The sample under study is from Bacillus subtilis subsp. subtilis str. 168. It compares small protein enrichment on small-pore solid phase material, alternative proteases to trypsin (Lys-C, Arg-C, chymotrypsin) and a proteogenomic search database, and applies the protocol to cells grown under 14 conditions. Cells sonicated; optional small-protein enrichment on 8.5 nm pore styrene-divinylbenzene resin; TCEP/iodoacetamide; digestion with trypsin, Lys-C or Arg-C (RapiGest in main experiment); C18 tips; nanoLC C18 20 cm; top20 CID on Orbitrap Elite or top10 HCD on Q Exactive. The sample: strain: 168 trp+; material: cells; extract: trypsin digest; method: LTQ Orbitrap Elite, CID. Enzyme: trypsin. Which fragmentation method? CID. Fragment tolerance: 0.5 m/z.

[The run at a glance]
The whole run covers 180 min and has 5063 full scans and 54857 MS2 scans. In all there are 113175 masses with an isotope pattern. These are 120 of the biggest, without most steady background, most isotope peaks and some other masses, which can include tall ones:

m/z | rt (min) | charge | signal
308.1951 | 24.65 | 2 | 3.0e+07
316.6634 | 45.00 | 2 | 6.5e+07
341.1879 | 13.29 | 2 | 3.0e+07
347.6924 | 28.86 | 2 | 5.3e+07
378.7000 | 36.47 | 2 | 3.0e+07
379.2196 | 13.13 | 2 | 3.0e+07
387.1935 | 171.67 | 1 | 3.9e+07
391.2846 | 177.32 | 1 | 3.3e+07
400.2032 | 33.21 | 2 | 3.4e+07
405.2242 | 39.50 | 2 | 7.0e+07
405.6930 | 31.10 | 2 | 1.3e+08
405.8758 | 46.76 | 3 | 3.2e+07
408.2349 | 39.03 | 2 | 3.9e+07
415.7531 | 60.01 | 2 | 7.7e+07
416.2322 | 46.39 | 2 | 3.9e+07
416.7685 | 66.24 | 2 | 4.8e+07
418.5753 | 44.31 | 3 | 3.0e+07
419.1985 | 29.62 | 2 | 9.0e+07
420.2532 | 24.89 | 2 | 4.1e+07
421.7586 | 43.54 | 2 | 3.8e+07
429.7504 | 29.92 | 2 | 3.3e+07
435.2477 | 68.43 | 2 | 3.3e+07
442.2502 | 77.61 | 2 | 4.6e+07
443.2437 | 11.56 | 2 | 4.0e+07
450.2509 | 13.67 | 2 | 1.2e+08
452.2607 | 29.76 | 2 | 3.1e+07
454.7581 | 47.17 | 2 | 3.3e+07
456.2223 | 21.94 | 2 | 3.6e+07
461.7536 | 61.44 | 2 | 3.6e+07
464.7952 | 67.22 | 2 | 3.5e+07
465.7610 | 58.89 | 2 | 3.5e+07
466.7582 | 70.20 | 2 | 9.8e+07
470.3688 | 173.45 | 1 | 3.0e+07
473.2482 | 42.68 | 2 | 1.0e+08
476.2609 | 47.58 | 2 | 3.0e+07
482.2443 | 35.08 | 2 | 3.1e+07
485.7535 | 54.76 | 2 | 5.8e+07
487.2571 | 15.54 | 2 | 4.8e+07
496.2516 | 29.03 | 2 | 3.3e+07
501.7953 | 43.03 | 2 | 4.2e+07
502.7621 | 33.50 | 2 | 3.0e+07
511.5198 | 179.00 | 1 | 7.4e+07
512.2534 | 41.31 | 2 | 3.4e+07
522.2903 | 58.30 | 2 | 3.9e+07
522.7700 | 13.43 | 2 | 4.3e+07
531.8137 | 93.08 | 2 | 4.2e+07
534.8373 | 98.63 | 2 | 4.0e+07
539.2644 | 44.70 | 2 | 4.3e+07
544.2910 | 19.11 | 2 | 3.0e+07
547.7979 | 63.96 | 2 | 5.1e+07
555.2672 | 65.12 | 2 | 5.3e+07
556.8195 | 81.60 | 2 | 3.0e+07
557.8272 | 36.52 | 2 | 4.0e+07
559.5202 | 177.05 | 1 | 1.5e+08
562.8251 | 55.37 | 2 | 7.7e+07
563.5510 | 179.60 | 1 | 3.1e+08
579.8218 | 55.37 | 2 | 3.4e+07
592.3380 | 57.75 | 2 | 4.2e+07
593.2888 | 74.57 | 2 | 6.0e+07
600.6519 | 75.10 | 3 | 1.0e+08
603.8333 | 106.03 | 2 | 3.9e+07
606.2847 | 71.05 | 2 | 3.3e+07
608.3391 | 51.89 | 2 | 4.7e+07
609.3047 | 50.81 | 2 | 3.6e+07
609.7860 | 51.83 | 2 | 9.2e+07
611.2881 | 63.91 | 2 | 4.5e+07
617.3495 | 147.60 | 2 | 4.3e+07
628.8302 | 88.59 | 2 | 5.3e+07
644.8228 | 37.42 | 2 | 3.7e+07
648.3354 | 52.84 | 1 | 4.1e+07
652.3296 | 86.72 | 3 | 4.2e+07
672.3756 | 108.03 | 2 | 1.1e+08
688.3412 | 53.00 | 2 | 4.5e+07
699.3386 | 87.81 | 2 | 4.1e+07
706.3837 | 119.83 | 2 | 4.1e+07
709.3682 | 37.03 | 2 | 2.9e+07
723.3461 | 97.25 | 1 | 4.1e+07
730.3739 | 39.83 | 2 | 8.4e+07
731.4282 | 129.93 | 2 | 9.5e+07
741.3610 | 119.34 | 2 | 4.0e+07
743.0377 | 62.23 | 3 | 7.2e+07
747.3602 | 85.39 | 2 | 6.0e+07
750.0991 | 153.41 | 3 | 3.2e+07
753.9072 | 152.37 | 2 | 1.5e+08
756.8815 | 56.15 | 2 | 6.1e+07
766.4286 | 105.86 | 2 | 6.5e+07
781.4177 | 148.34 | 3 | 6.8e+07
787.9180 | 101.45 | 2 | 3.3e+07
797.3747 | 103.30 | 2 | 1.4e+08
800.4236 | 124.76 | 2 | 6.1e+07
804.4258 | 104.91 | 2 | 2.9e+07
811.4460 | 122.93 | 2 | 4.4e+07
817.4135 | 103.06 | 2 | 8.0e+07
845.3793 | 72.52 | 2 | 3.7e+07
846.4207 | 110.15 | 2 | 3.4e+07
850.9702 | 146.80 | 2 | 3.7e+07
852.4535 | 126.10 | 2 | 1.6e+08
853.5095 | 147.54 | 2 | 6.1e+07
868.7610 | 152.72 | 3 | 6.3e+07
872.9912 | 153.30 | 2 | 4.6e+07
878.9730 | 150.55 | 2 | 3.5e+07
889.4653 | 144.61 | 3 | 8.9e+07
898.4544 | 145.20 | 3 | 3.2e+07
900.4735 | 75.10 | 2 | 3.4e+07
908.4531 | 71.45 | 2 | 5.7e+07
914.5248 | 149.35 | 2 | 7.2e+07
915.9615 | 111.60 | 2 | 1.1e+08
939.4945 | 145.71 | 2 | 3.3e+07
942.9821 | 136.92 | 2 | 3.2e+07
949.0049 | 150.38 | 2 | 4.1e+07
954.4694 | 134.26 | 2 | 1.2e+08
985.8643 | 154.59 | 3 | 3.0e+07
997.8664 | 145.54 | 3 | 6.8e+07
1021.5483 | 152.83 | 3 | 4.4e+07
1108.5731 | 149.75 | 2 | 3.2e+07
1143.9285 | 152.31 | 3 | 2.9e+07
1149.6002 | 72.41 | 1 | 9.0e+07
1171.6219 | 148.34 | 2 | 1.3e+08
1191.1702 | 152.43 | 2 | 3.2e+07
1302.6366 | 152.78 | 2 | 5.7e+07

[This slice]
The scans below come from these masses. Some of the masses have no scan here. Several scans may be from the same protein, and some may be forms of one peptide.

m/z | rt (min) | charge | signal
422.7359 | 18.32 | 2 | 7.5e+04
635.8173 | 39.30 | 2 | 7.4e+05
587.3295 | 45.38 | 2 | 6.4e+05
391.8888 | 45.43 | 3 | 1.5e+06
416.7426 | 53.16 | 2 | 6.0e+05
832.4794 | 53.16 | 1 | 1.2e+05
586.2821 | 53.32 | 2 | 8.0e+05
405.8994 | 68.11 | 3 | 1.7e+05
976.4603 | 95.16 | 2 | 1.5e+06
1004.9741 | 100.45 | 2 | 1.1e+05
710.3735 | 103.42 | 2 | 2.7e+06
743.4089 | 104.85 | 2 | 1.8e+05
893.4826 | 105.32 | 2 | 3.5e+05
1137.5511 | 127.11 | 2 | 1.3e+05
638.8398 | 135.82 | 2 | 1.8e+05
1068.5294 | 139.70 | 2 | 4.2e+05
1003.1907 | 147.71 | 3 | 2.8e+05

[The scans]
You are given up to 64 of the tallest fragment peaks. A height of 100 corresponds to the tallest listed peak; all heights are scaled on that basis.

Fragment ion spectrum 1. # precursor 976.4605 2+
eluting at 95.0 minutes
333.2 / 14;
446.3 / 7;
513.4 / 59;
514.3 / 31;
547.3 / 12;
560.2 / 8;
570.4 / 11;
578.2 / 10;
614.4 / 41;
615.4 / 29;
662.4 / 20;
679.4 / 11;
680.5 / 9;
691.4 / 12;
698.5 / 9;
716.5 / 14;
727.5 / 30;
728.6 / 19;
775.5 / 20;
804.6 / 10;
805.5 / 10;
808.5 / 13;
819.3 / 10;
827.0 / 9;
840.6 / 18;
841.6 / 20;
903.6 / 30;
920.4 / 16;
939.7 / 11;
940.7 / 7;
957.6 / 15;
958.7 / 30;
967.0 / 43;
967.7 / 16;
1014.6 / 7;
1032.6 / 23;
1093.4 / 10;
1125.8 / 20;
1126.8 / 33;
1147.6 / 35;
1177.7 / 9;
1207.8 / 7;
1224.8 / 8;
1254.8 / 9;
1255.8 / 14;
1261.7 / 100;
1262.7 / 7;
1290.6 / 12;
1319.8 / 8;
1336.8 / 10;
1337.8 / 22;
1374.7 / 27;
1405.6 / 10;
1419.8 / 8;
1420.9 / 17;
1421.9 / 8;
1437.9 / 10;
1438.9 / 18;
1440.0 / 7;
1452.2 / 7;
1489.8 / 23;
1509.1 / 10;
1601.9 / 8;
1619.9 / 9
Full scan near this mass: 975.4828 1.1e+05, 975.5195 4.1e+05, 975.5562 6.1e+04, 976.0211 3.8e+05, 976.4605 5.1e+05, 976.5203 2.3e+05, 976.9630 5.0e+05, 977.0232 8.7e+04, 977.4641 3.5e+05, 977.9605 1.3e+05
Best hit: LADYDINDEQLDTIADK (0.99)
Identified fragments:
mz,ion
333.2,y3
446.3,y4
547.3,y5
560.2,b5-H2O
578.2,b5
662.4,y6
691.4,b6
775.5,y7
827.0,y14 2+
903.6,y8
920.4,b8
967.0,parent-H2O 2+
1014.6,y9-H2O
1032.6,y9
1147.6,y10
1177.7,b10
1261.7,y11
1290.6,b11
1374.7,y12
1405.6,b12
1489.8,y13
1601.9,b14-H2O
1619.9,b14

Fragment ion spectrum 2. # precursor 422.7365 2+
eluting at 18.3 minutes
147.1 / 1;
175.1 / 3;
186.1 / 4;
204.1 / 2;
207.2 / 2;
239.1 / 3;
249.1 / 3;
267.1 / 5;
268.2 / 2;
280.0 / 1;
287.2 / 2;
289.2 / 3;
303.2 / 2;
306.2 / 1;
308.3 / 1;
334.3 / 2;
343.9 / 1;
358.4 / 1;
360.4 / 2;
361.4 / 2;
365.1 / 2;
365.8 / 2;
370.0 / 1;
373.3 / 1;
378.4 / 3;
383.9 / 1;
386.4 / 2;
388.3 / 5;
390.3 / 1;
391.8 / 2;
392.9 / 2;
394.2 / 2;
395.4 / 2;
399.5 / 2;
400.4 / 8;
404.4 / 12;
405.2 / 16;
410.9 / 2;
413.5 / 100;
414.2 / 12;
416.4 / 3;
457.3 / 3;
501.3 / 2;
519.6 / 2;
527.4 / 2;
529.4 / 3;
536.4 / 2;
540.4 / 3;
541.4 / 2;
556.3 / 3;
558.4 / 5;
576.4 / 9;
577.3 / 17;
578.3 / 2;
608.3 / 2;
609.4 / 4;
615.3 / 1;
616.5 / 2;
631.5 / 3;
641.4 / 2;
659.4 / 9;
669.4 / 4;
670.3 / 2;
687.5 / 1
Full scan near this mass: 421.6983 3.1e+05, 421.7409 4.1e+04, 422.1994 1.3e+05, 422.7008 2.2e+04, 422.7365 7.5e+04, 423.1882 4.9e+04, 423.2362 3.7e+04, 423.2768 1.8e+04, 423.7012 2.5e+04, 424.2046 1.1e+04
Best hit: GQTGLVGGR (0.99)
Identified fragments:
mz,ion
175.1,y1
186.1,b2
289.2,y3
388.3,y4
413.5,parent-H2O 2+
457.3,b5
556.3,b6
558.4,y6
641.4,y7-H2O
659.4,y7

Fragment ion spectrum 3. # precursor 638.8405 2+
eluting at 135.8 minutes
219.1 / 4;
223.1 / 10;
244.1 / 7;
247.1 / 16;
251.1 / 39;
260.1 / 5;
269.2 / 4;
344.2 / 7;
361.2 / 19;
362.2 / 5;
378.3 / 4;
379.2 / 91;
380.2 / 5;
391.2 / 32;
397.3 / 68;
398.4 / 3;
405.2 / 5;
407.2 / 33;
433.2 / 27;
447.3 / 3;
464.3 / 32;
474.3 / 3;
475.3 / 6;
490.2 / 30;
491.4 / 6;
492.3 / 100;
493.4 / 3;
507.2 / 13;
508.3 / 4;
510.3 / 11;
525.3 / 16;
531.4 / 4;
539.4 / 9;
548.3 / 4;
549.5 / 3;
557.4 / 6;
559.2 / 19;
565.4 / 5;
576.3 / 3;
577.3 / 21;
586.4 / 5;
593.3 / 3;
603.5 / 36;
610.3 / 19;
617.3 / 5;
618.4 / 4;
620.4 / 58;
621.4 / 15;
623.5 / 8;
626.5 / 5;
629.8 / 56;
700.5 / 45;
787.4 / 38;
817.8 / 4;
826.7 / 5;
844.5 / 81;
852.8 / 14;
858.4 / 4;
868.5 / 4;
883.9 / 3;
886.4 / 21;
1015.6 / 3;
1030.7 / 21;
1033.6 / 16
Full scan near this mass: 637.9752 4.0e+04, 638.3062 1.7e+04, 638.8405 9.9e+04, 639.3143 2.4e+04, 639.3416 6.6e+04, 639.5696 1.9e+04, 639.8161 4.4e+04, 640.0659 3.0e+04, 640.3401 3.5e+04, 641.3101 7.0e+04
Best hit: (+26)-YGWGSPLVFPK (0.80)
Identified fragments:
mz,ion
219.1,a2
244.1,y2
247.1,b2
391.2,y3
405.2,a3
433.2,b3
490.2,b4 or y4
559.2,b5-H2O
577.3,b5
586.4,y5-NH3
603.5,y5
629.8,parent-H2O 2+
700.5,y6
787.4,y7 or b7
844.5,y8
868.5,b8-H2O
886.4,b8
1015.6,b9-H2O
1030.7,y9
1033.6,b9

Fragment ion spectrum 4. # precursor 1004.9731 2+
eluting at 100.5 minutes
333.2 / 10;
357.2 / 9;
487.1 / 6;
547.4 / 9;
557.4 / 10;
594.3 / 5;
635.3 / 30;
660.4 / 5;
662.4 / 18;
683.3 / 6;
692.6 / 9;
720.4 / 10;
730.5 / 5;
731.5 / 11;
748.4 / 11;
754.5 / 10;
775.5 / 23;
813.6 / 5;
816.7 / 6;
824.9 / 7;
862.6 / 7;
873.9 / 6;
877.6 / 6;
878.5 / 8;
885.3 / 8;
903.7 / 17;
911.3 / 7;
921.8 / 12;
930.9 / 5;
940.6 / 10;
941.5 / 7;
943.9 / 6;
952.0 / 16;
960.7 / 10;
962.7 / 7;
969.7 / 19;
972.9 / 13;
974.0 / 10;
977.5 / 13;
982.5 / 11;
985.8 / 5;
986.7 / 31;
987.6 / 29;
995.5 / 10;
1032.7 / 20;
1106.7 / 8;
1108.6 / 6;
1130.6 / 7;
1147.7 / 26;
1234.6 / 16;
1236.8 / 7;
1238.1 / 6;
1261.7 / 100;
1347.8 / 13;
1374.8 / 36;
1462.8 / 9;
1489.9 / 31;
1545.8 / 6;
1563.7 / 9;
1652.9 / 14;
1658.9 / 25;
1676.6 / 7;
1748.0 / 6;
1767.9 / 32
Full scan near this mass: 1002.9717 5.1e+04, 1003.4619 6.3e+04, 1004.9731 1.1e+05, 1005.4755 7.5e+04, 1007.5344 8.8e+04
Against scan 1, this peptide measures about 57.03 Da heavier. The peaks in common include scan 1's y6, y7, y8, y9, y10, y11, y12 and y13. Moved by the same mass: scan 1's b5 to 635.3, b6 to 748.4, b8 to 977.5, b10 to 1234.6, b11 to 1347.8.
Best hit: (cam)-LADYDINDEQLDTIADK (0.70)
Identified fragments:
mz,ion
333.2,y3
357.2,b3
547.4,y5
635.3,b5
662.4,y6
720.4,a6
730.5,b6-H2O
731.5,b6-NH3
748.4,b6
775.5,y7
862.6,b7
903.7,y8
977.5,b8
1032.7,y9
1106.7,b9
1130.6,y10-NH3
1147.7,y10
1234.6,b10
1261.7,y11
1347.8,b11
1374.8,y12
1462.8,b12
1489.9,y13
1545.8,b13-H2O
1563.7,b13
1652.9,y14
1658.9,b14-H2O
1748.0,b15
1767.9,y15

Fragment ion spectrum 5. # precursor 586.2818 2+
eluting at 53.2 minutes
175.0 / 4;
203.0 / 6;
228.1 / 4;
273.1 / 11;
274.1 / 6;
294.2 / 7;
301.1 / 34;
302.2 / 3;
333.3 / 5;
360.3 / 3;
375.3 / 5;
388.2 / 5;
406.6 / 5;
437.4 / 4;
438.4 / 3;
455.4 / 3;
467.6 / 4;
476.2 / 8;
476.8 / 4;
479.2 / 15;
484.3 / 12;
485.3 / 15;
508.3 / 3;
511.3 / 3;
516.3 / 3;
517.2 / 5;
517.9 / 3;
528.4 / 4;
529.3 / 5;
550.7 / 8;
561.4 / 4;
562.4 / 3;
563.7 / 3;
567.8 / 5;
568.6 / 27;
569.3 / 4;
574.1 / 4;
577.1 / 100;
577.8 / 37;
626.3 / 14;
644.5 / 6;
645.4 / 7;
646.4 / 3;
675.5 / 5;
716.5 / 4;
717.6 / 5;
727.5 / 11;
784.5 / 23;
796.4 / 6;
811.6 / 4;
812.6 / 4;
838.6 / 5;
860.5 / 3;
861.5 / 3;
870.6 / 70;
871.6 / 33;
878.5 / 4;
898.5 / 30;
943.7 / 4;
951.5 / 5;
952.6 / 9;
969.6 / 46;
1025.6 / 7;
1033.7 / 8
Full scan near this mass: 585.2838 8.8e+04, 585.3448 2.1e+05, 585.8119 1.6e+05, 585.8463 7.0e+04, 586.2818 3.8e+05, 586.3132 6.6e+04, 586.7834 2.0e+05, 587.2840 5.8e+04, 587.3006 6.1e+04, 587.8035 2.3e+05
Best hit: AMANGTFGQFK (0.99)
Identified fragments:
mz,ion
175.0,a2
203.0,b2
294.2,y2
360.3,a4
388.2,b4
476.2,y9-H2O 2+
479.2,y4
485.3,y9 2+
528.4,b6-H2O
529.3,b6-NH3
550.7,y10 2+
577.1,parent-H2O 2+
626.3,y5
727.5,y6
784.5,y7
860.5,b9-H2O
861.5,b9-NH3
878.5,b9
898.5,y8
951.5,y9-H2O
952.6,y9-NH3
969.6,y9
1025.6,b10

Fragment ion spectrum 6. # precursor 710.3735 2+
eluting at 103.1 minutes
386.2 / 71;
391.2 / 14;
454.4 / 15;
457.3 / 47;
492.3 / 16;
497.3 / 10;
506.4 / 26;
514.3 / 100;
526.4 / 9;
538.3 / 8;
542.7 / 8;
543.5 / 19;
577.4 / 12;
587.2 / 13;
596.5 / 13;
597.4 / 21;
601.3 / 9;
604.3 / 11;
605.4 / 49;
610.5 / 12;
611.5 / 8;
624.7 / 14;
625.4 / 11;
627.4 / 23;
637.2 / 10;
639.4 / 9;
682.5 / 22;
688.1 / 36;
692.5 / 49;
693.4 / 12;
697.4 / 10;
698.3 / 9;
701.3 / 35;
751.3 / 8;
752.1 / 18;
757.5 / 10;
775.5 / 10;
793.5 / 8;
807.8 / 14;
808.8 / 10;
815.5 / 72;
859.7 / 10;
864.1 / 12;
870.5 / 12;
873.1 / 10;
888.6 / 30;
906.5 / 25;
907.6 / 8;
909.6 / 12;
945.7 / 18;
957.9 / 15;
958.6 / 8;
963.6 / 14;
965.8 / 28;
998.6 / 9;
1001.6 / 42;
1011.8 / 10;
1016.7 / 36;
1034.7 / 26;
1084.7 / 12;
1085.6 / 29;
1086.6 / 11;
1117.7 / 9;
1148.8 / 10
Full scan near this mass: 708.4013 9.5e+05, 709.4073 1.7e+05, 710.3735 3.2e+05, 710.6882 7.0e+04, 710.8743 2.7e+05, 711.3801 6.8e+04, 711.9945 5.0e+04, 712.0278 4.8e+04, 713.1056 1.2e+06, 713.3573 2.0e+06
Best hit: LSAFWTSLGAPNR (0.99)
Identified fragments:
mz,ion
386.2,y3
391.2,a4
457.3,y4
497.3,y5-NH3
514.3,y5
577.4,a5
605.4,b5
610.5,y11 2+ or y6-NH3
627.4,y6
701.3,parent-H2O 2+
793.5,b7
815.5,y8
888.6,b8-H2O
906.5,b8
907.6,b8 M+1
963.6,b9
1001.6,y9
1016.7,b10-H2O
1034.7,b10

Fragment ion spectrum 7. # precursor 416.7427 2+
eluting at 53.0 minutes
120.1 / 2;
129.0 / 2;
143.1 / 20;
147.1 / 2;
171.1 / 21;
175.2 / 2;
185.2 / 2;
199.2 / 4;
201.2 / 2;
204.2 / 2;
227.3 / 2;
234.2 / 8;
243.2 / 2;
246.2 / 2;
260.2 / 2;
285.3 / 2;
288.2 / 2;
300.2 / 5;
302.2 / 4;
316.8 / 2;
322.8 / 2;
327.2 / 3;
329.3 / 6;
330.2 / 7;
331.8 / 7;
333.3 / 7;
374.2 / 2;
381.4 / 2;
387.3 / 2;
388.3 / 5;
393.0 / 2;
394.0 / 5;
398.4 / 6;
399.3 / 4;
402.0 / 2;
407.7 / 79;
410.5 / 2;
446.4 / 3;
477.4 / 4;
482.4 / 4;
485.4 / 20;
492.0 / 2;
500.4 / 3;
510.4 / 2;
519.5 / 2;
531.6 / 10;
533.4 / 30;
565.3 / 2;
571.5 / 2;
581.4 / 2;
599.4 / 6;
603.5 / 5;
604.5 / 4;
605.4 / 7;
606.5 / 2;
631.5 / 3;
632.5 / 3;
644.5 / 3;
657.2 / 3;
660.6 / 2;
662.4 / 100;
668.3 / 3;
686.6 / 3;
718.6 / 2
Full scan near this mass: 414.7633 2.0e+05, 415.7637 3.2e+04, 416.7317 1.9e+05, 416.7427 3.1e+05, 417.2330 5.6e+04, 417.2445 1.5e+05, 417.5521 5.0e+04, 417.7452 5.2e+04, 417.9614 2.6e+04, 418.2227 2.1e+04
Best hit: GLESIVSK (0.99)
Identified fragments:
mz,ion
143.1,a2
171.1,b2
234.2,y2
300.2,b3
333.3,y3
387.3,b4
388.3,y7 2+
407.7,parent-H2O 2+
446.4,y4
482.4,b5-H2O
500.4,b5
533.4,y5
581.4,b6-H2O
599.4,b6
662.4,y6
668.3,b7-H2O

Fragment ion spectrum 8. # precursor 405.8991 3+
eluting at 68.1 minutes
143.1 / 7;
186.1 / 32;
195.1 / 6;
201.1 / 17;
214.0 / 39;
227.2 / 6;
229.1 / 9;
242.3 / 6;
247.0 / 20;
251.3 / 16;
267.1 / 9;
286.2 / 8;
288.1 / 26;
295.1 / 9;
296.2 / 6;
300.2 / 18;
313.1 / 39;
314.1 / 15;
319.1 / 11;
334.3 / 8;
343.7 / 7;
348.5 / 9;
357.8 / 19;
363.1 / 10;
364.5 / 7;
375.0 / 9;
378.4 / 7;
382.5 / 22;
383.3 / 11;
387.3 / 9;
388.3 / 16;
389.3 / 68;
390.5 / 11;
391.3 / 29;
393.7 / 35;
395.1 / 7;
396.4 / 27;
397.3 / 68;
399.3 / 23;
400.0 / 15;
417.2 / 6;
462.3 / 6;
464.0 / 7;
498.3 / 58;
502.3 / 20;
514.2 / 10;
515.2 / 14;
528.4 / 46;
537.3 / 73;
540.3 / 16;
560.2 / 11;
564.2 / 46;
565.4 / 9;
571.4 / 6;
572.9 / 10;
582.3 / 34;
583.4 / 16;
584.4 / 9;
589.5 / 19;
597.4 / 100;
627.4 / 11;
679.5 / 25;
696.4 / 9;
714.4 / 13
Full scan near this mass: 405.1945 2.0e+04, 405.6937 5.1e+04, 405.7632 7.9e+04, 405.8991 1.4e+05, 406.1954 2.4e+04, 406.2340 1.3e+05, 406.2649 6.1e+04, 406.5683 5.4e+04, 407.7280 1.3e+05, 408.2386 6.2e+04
Best hit: AALHSFSLTLR (0.99)
Identified fragments:
mz,ion
143.1,b2
195.1,y3 2+
286.2,y5-H2O 2+
288.1,y2
295.1,y5 2+
357.8,b7 2+
389.3,y3
400.0,parent-H2O 3+
462.3,b5-H2O
502.3,y4
537.3,y9 2+
571.4,y5-H2O
572.9,y10 2+
589.5,y5
627.4,b6
714.4,b7

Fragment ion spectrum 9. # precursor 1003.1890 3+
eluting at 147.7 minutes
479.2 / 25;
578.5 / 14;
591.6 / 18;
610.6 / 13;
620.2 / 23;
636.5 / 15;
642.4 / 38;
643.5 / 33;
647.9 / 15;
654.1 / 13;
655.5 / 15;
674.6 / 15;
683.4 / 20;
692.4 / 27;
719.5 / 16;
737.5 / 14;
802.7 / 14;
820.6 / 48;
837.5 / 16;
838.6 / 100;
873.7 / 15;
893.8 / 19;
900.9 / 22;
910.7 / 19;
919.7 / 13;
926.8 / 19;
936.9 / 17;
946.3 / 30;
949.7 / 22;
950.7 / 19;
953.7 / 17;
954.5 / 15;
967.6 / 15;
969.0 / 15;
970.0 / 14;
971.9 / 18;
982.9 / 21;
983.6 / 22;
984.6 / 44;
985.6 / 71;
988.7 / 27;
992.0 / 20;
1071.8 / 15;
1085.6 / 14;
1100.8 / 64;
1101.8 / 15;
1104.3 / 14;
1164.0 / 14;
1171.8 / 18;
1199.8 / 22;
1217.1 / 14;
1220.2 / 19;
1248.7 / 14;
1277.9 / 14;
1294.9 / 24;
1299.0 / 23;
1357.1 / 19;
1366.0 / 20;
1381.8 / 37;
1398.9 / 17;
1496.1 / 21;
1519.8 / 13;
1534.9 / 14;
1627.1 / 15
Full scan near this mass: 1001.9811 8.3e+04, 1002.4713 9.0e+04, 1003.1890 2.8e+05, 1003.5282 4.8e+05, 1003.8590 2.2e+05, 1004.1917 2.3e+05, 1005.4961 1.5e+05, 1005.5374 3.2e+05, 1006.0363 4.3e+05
Best hit: QPEAAIVQVTSGLAFNPLAVYPVYC(cam)ATK (0.90)
Identified fragments:
mz,ion
610.6,b6
642.4,y5
674.6,b14-H2O 2+
820.6,b8-NH3 or y7-H2O
837.5,b8
838.6,y7
983.6,y8-H2O
984.6,y8-NH3
1100.8,y9
1101.8,y9 M+1
1171.8,y10
1199.8,y22 2+
1277.9,b13-NH3
1294.9,b13
1366.0,b14
1381.8,y12
1496.1,y13
1627.1,b16

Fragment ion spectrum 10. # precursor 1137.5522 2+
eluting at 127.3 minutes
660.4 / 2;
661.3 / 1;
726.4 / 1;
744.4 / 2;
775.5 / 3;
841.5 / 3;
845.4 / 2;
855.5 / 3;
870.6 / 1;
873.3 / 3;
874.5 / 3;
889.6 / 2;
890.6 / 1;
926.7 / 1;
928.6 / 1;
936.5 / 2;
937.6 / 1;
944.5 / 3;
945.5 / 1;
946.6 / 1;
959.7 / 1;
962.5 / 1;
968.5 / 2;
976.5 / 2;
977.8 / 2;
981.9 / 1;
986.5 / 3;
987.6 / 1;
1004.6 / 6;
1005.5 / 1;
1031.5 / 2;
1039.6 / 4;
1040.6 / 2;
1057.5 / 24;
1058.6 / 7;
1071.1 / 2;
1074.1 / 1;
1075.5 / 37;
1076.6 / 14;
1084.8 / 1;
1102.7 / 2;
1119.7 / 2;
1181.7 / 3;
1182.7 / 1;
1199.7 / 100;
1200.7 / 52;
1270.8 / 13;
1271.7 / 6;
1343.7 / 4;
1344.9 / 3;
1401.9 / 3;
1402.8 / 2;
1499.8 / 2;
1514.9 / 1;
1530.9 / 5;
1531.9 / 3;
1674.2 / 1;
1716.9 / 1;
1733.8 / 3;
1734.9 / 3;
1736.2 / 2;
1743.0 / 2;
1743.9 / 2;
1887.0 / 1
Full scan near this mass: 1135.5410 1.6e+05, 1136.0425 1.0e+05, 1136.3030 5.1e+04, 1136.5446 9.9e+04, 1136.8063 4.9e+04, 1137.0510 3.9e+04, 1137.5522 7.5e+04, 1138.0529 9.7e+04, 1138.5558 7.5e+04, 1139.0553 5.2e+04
Best hit: DTSVEVIEMAPPMVDTGLNQK (0.99)
Identified fragments:
mz,ion
660.4,y6
661.3,y6 M+1
744.4,b7
775.5,y7
855.5,b8-H2O
874.5,y8
986.5,b9-H2O
1004.6,b9
1005.5,b9 M+1
1057.5,b10-H2O
1075.5,b10
1076.6,b10 M+1
1102.7,y10
1181.7,y11-H2O
1199.7,y11
1200.7,y11 M+1
1270.8,y12
1271.7,y12 M+1
1401.9,y13
1402.8,y13 M+1
1499.8,b14
1530.9,y14
1531.9,y14 M+1

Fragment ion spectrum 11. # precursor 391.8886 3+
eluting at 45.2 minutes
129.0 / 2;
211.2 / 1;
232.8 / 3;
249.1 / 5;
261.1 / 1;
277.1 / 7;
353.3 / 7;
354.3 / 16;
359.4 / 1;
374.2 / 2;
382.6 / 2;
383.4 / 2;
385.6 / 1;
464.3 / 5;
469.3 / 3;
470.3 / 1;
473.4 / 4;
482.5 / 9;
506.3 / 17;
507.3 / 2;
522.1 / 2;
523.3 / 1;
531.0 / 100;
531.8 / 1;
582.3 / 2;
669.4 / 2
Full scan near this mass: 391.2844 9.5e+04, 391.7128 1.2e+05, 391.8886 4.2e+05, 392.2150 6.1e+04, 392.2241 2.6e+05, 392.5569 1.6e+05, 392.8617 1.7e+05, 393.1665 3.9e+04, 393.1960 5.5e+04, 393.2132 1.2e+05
Best hit: LPEELKPYGK (0.99)
Identified fragments:
mz,ion
232.8,y4 2+
353.3,y6 2+
354.3,y9 3+
464.3,y4
469.3,b4
470.3,b4 M+1
473.4,y8-H2O 2+
482.5,y8 2+
522.1,y9-H2O 2+
531.0,y9 2+
582.3,b5

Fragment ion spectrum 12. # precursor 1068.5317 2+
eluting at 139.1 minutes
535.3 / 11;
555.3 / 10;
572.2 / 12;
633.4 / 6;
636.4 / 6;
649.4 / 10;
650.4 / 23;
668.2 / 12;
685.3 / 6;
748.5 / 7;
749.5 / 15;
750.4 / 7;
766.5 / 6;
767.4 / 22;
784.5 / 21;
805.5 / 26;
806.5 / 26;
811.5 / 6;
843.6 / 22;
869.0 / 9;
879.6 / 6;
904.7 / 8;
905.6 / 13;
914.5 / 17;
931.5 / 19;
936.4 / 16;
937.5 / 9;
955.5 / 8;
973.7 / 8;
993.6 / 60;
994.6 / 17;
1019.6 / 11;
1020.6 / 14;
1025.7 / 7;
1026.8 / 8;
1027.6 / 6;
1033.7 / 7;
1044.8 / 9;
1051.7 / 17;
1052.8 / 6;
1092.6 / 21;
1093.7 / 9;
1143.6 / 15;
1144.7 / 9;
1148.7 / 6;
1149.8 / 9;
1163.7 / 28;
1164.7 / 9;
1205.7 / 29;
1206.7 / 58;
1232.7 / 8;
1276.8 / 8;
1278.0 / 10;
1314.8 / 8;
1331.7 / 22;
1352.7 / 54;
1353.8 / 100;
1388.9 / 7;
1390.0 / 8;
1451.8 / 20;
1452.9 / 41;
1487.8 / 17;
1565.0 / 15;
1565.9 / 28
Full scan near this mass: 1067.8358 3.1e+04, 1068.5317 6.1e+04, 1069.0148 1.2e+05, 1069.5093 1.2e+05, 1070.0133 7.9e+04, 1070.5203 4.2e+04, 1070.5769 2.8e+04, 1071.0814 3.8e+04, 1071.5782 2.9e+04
Best hit: EQNIDFLLAVGGGSVIDC(cam)TK (0.90) or NDENVLVFGEDVGVNGGVFR (0.05)
Identified fragments for the first candidate:
mz,ion
636.4,y5
805.5,y7-NH3
879.6,y8
936.4,y9
937.5,y9 M+1
955.5,b8-H2O
973.7,b8
993.6,y10
994.6,y10 M+1
1026.8,b9-H2O
1092.6,y11
1093.7,y11 M+1
1143.6,b10
1144.7,b10 M+1
1163.7,y12
1164.7,y12 M+1
1276.8,y13
1314.8,b13

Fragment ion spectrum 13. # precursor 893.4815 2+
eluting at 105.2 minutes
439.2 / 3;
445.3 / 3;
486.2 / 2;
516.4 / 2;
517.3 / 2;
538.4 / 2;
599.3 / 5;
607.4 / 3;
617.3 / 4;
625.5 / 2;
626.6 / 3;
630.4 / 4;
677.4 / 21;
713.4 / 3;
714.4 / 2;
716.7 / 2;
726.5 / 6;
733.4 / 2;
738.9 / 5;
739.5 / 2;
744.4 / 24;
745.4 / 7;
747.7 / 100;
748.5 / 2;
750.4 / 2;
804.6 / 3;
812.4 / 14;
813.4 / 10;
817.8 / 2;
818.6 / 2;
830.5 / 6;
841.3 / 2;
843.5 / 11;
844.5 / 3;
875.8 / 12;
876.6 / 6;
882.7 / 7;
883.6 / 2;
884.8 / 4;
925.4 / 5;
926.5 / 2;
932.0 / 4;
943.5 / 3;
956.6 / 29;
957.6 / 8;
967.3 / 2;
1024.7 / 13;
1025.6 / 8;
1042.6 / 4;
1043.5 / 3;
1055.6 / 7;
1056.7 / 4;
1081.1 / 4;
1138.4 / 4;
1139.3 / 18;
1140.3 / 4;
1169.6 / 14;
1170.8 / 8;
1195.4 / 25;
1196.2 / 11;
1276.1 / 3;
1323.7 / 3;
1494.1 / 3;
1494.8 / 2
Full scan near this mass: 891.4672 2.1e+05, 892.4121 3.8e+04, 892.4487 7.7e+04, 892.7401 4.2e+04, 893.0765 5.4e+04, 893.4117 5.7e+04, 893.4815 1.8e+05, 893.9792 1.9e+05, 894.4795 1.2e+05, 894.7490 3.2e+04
Best hit: EYPNLNVLVNNAGIQK (0.99)
Identified fragments:
mz,ion
445.3,y4
486.2,b4-H2O
516.4,y5
599.3,b5-H2O
617.3,b5
630.4,y6
713.4,b6-H2O
726.5,y7-H2O
744.4,y7
745.4,y7 M+1
747.7,y14 2+
812.4,b7-H2O
830.5,b7
843.5,y8
844.5,y8 M+1
925.4,b8-H2O
943.5,b8
956.6,y9
957.6,y9 M+1
1024.7,b9-H2O
1042.6,b9
1043.5,b9 M+1
1055.6,y10
1056.7,y10 M+1
1169.6,y11
1170.8,y11 M+1
1323.7,b12-H2O

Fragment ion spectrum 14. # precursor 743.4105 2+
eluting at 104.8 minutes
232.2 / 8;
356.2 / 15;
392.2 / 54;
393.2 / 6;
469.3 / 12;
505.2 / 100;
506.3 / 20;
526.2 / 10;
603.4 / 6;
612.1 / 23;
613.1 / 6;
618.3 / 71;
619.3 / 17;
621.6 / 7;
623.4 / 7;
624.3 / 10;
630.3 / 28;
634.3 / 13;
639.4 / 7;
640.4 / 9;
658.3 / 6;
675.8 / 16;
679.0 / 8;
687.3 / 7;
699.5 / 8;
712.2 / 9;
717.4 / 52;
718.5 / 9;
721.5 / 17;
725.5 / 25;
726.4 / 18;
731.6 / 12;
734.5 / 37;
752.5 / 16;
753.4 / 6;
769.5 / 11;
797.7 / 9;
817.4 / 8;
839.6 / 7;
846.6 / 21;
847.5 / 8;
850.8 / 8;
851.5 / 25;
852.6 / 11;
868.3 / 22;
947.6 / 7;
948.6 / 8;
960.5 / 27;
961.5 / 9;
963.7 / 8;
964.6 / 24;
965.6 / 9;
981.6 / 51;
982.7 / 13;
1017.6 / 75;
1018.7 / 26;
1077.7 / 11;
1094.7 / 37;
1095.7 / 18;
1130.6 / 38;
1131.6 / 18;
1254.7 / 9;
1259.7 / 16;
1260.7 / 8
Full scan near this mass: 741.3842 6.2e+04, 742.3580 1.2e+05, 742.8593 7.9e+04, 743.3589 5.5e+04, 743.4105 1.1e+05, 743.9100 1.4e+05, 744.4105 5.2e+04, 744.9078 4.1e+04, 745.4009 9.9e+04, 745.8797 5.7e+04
Best hit: LLELGNEVIIC(cam)GR (0.50) or LLEIGNEVIIC(cam)GR (0.50)
Identified fragments for the first candidate:
mz,ion
232.2,y2
356.2,b3
392.2,y3
393.2,y3 M+1
469.3,b4
505.2,y4
506.3,y4 M+1
526.2,b5
618.3,y5
619.3,y5 M+1
623.4,b6-NH3
630.3,y11 2+
640.4,b6
687.3,y12 2+
699.5,y6-H2O
717.4,y6
718.5,y6 M+1
734.5,parent-H2O 2+
752.5,b7-NH3
753.4,b7-NH3 M+1
769.5,b7
846.6,y7
847.5,y7 M+1
851.5,b8-NH3
852.6,b8-NH3 M+1
960.5,y8
961.5,y8 M+1
964.6,b9-NH3
965.6,b9-NH3 M+1
981.6,b9
982.7,b9 M+1
1017.6,y9
1018.7,y9 M+1
1077.7,b10-NH3
1094.7,b10
1095.7,b10 M+1
1130.6,y10
1131.6,y10 M+1
1254.7,b11
1259.7,y11
1260.7,y11 M+1

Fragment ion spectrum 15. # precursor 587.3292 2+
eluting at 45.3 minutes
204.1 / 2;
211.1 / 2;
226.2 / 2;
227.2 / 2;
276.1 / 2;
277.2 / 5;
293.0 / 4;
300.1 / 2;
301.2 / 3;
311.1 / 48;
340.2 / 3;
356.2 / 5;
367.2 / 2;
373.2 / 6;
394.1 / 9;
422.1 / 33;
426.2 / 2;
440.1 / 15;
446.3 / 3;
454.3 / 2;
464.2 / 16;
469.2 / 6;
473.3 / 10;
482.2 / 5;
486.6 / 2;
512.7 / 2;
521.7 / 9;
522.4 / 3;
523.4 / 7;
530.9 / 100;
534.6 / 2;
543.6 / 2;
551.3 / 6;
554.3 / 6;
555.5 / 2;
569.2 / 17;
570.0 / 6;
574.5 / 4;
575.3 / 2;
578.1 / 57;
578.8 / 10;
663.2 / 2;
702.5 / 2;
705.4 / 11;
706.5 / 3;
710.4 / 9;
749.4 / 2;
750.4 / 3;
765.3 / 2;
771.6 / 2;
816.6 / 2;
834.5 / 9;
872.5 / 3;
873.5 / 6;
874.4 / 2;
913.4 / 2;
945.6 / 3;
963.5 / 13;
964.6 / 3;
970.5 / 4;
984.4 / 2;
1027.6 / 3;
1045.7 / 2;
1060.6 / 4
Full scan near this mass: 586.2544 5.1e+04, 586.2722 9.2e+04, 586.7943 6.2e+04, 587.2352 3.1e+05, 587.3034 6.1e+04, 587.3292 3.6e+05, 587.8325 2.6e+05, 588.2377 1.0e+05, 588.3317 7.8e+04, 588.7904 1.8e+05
Same neutral mass as scan 11, at another charge and at about the same time. The peaks in common include scan 11's b4, y4 and y9 2+.
Best hit: LPEELKPYGK (0.99)
Identified fragments:
mz,ion
204.1,y2
211.1,b2
340.2,b3
367.2,y3
446.3,y4-H2O
464.2,y4
469.2,b4
473.3,y8-H2O 2+
521.7,y9-H2O 2+
530.9,y9 2+
554.3,a5
578.1,parent-H2O 2+
705.4,y6
706.5,y6 M+1
710.4,b6
834.5,y7
963.5,y8
964.6,y8 M+1
970.5,b8
1027.6,b9
1060.6,y9

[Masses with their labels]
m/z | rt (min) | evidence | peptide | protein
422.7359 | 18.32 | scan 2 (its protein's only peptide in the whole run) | GQTGLVGGR | yvqK (rests on one peptide)
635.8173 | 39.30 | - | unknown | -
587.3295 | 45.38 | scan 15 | LPEELKPYGK | yugJ
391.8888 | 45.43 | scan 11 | LPEELKPYGK | yugJ
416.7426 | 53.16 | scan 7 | GLESIVSK | xseB
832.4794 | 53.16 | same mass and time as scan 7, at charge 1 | GLESIVSK | xseB
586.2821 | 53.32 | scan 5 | AMANGTFGQFK | yugJ
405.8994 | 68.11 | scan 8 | AALHSFSLTLR | dltE
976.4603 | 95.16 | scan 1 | LADYDINDEQLDTIADK | yugJ
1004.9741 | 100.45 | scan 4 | (cam)-LADYDINDEQLDTIADK (uncertain) | yugJ, if the peptide is right
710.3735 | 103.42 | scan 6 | LSAFWTSLGAPNR | yugJ
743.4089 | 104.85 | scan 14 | LLELGNEVIIC(cam)GR (I or L uncertain) | dltE
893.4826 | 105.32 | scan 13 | EYPNLNVLVNNAGIQK | dltE
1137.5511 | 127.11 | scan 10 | DTSVEVIEMAPPMVDTGLNQK | dltE
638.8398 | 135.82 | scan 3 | (+26)-YGWGSPLVFPK (uncertain) | yugJ, if the peptide is right
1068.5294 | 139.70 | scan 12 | EQNIDFLLAVGGGSVIDC(cam)TK | yugJ
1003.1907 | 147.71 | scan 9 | QPEAAIVQVTSGLAFNPLAVYPVYC(cam)ATK | dltE

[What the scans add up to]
- Scans 1, 5, 6, 11, 12 and 15: 5 peptides of Probable NADH-dependent butanol dehydrogenase 1 (yugJ, O05239). These scans cover residues 22-31, 86-105 and 332-372 of its 387 residues. Scans 3 and 4 may belong here too.
- Scans 8, 9, 10, 13 and 14: 5 peptides of Uncharacterized oxidoreductase DltE (dltE, P39577). These scans cover residues 25-37, 75-90, 129-167 and 172-192 of its 252 residues.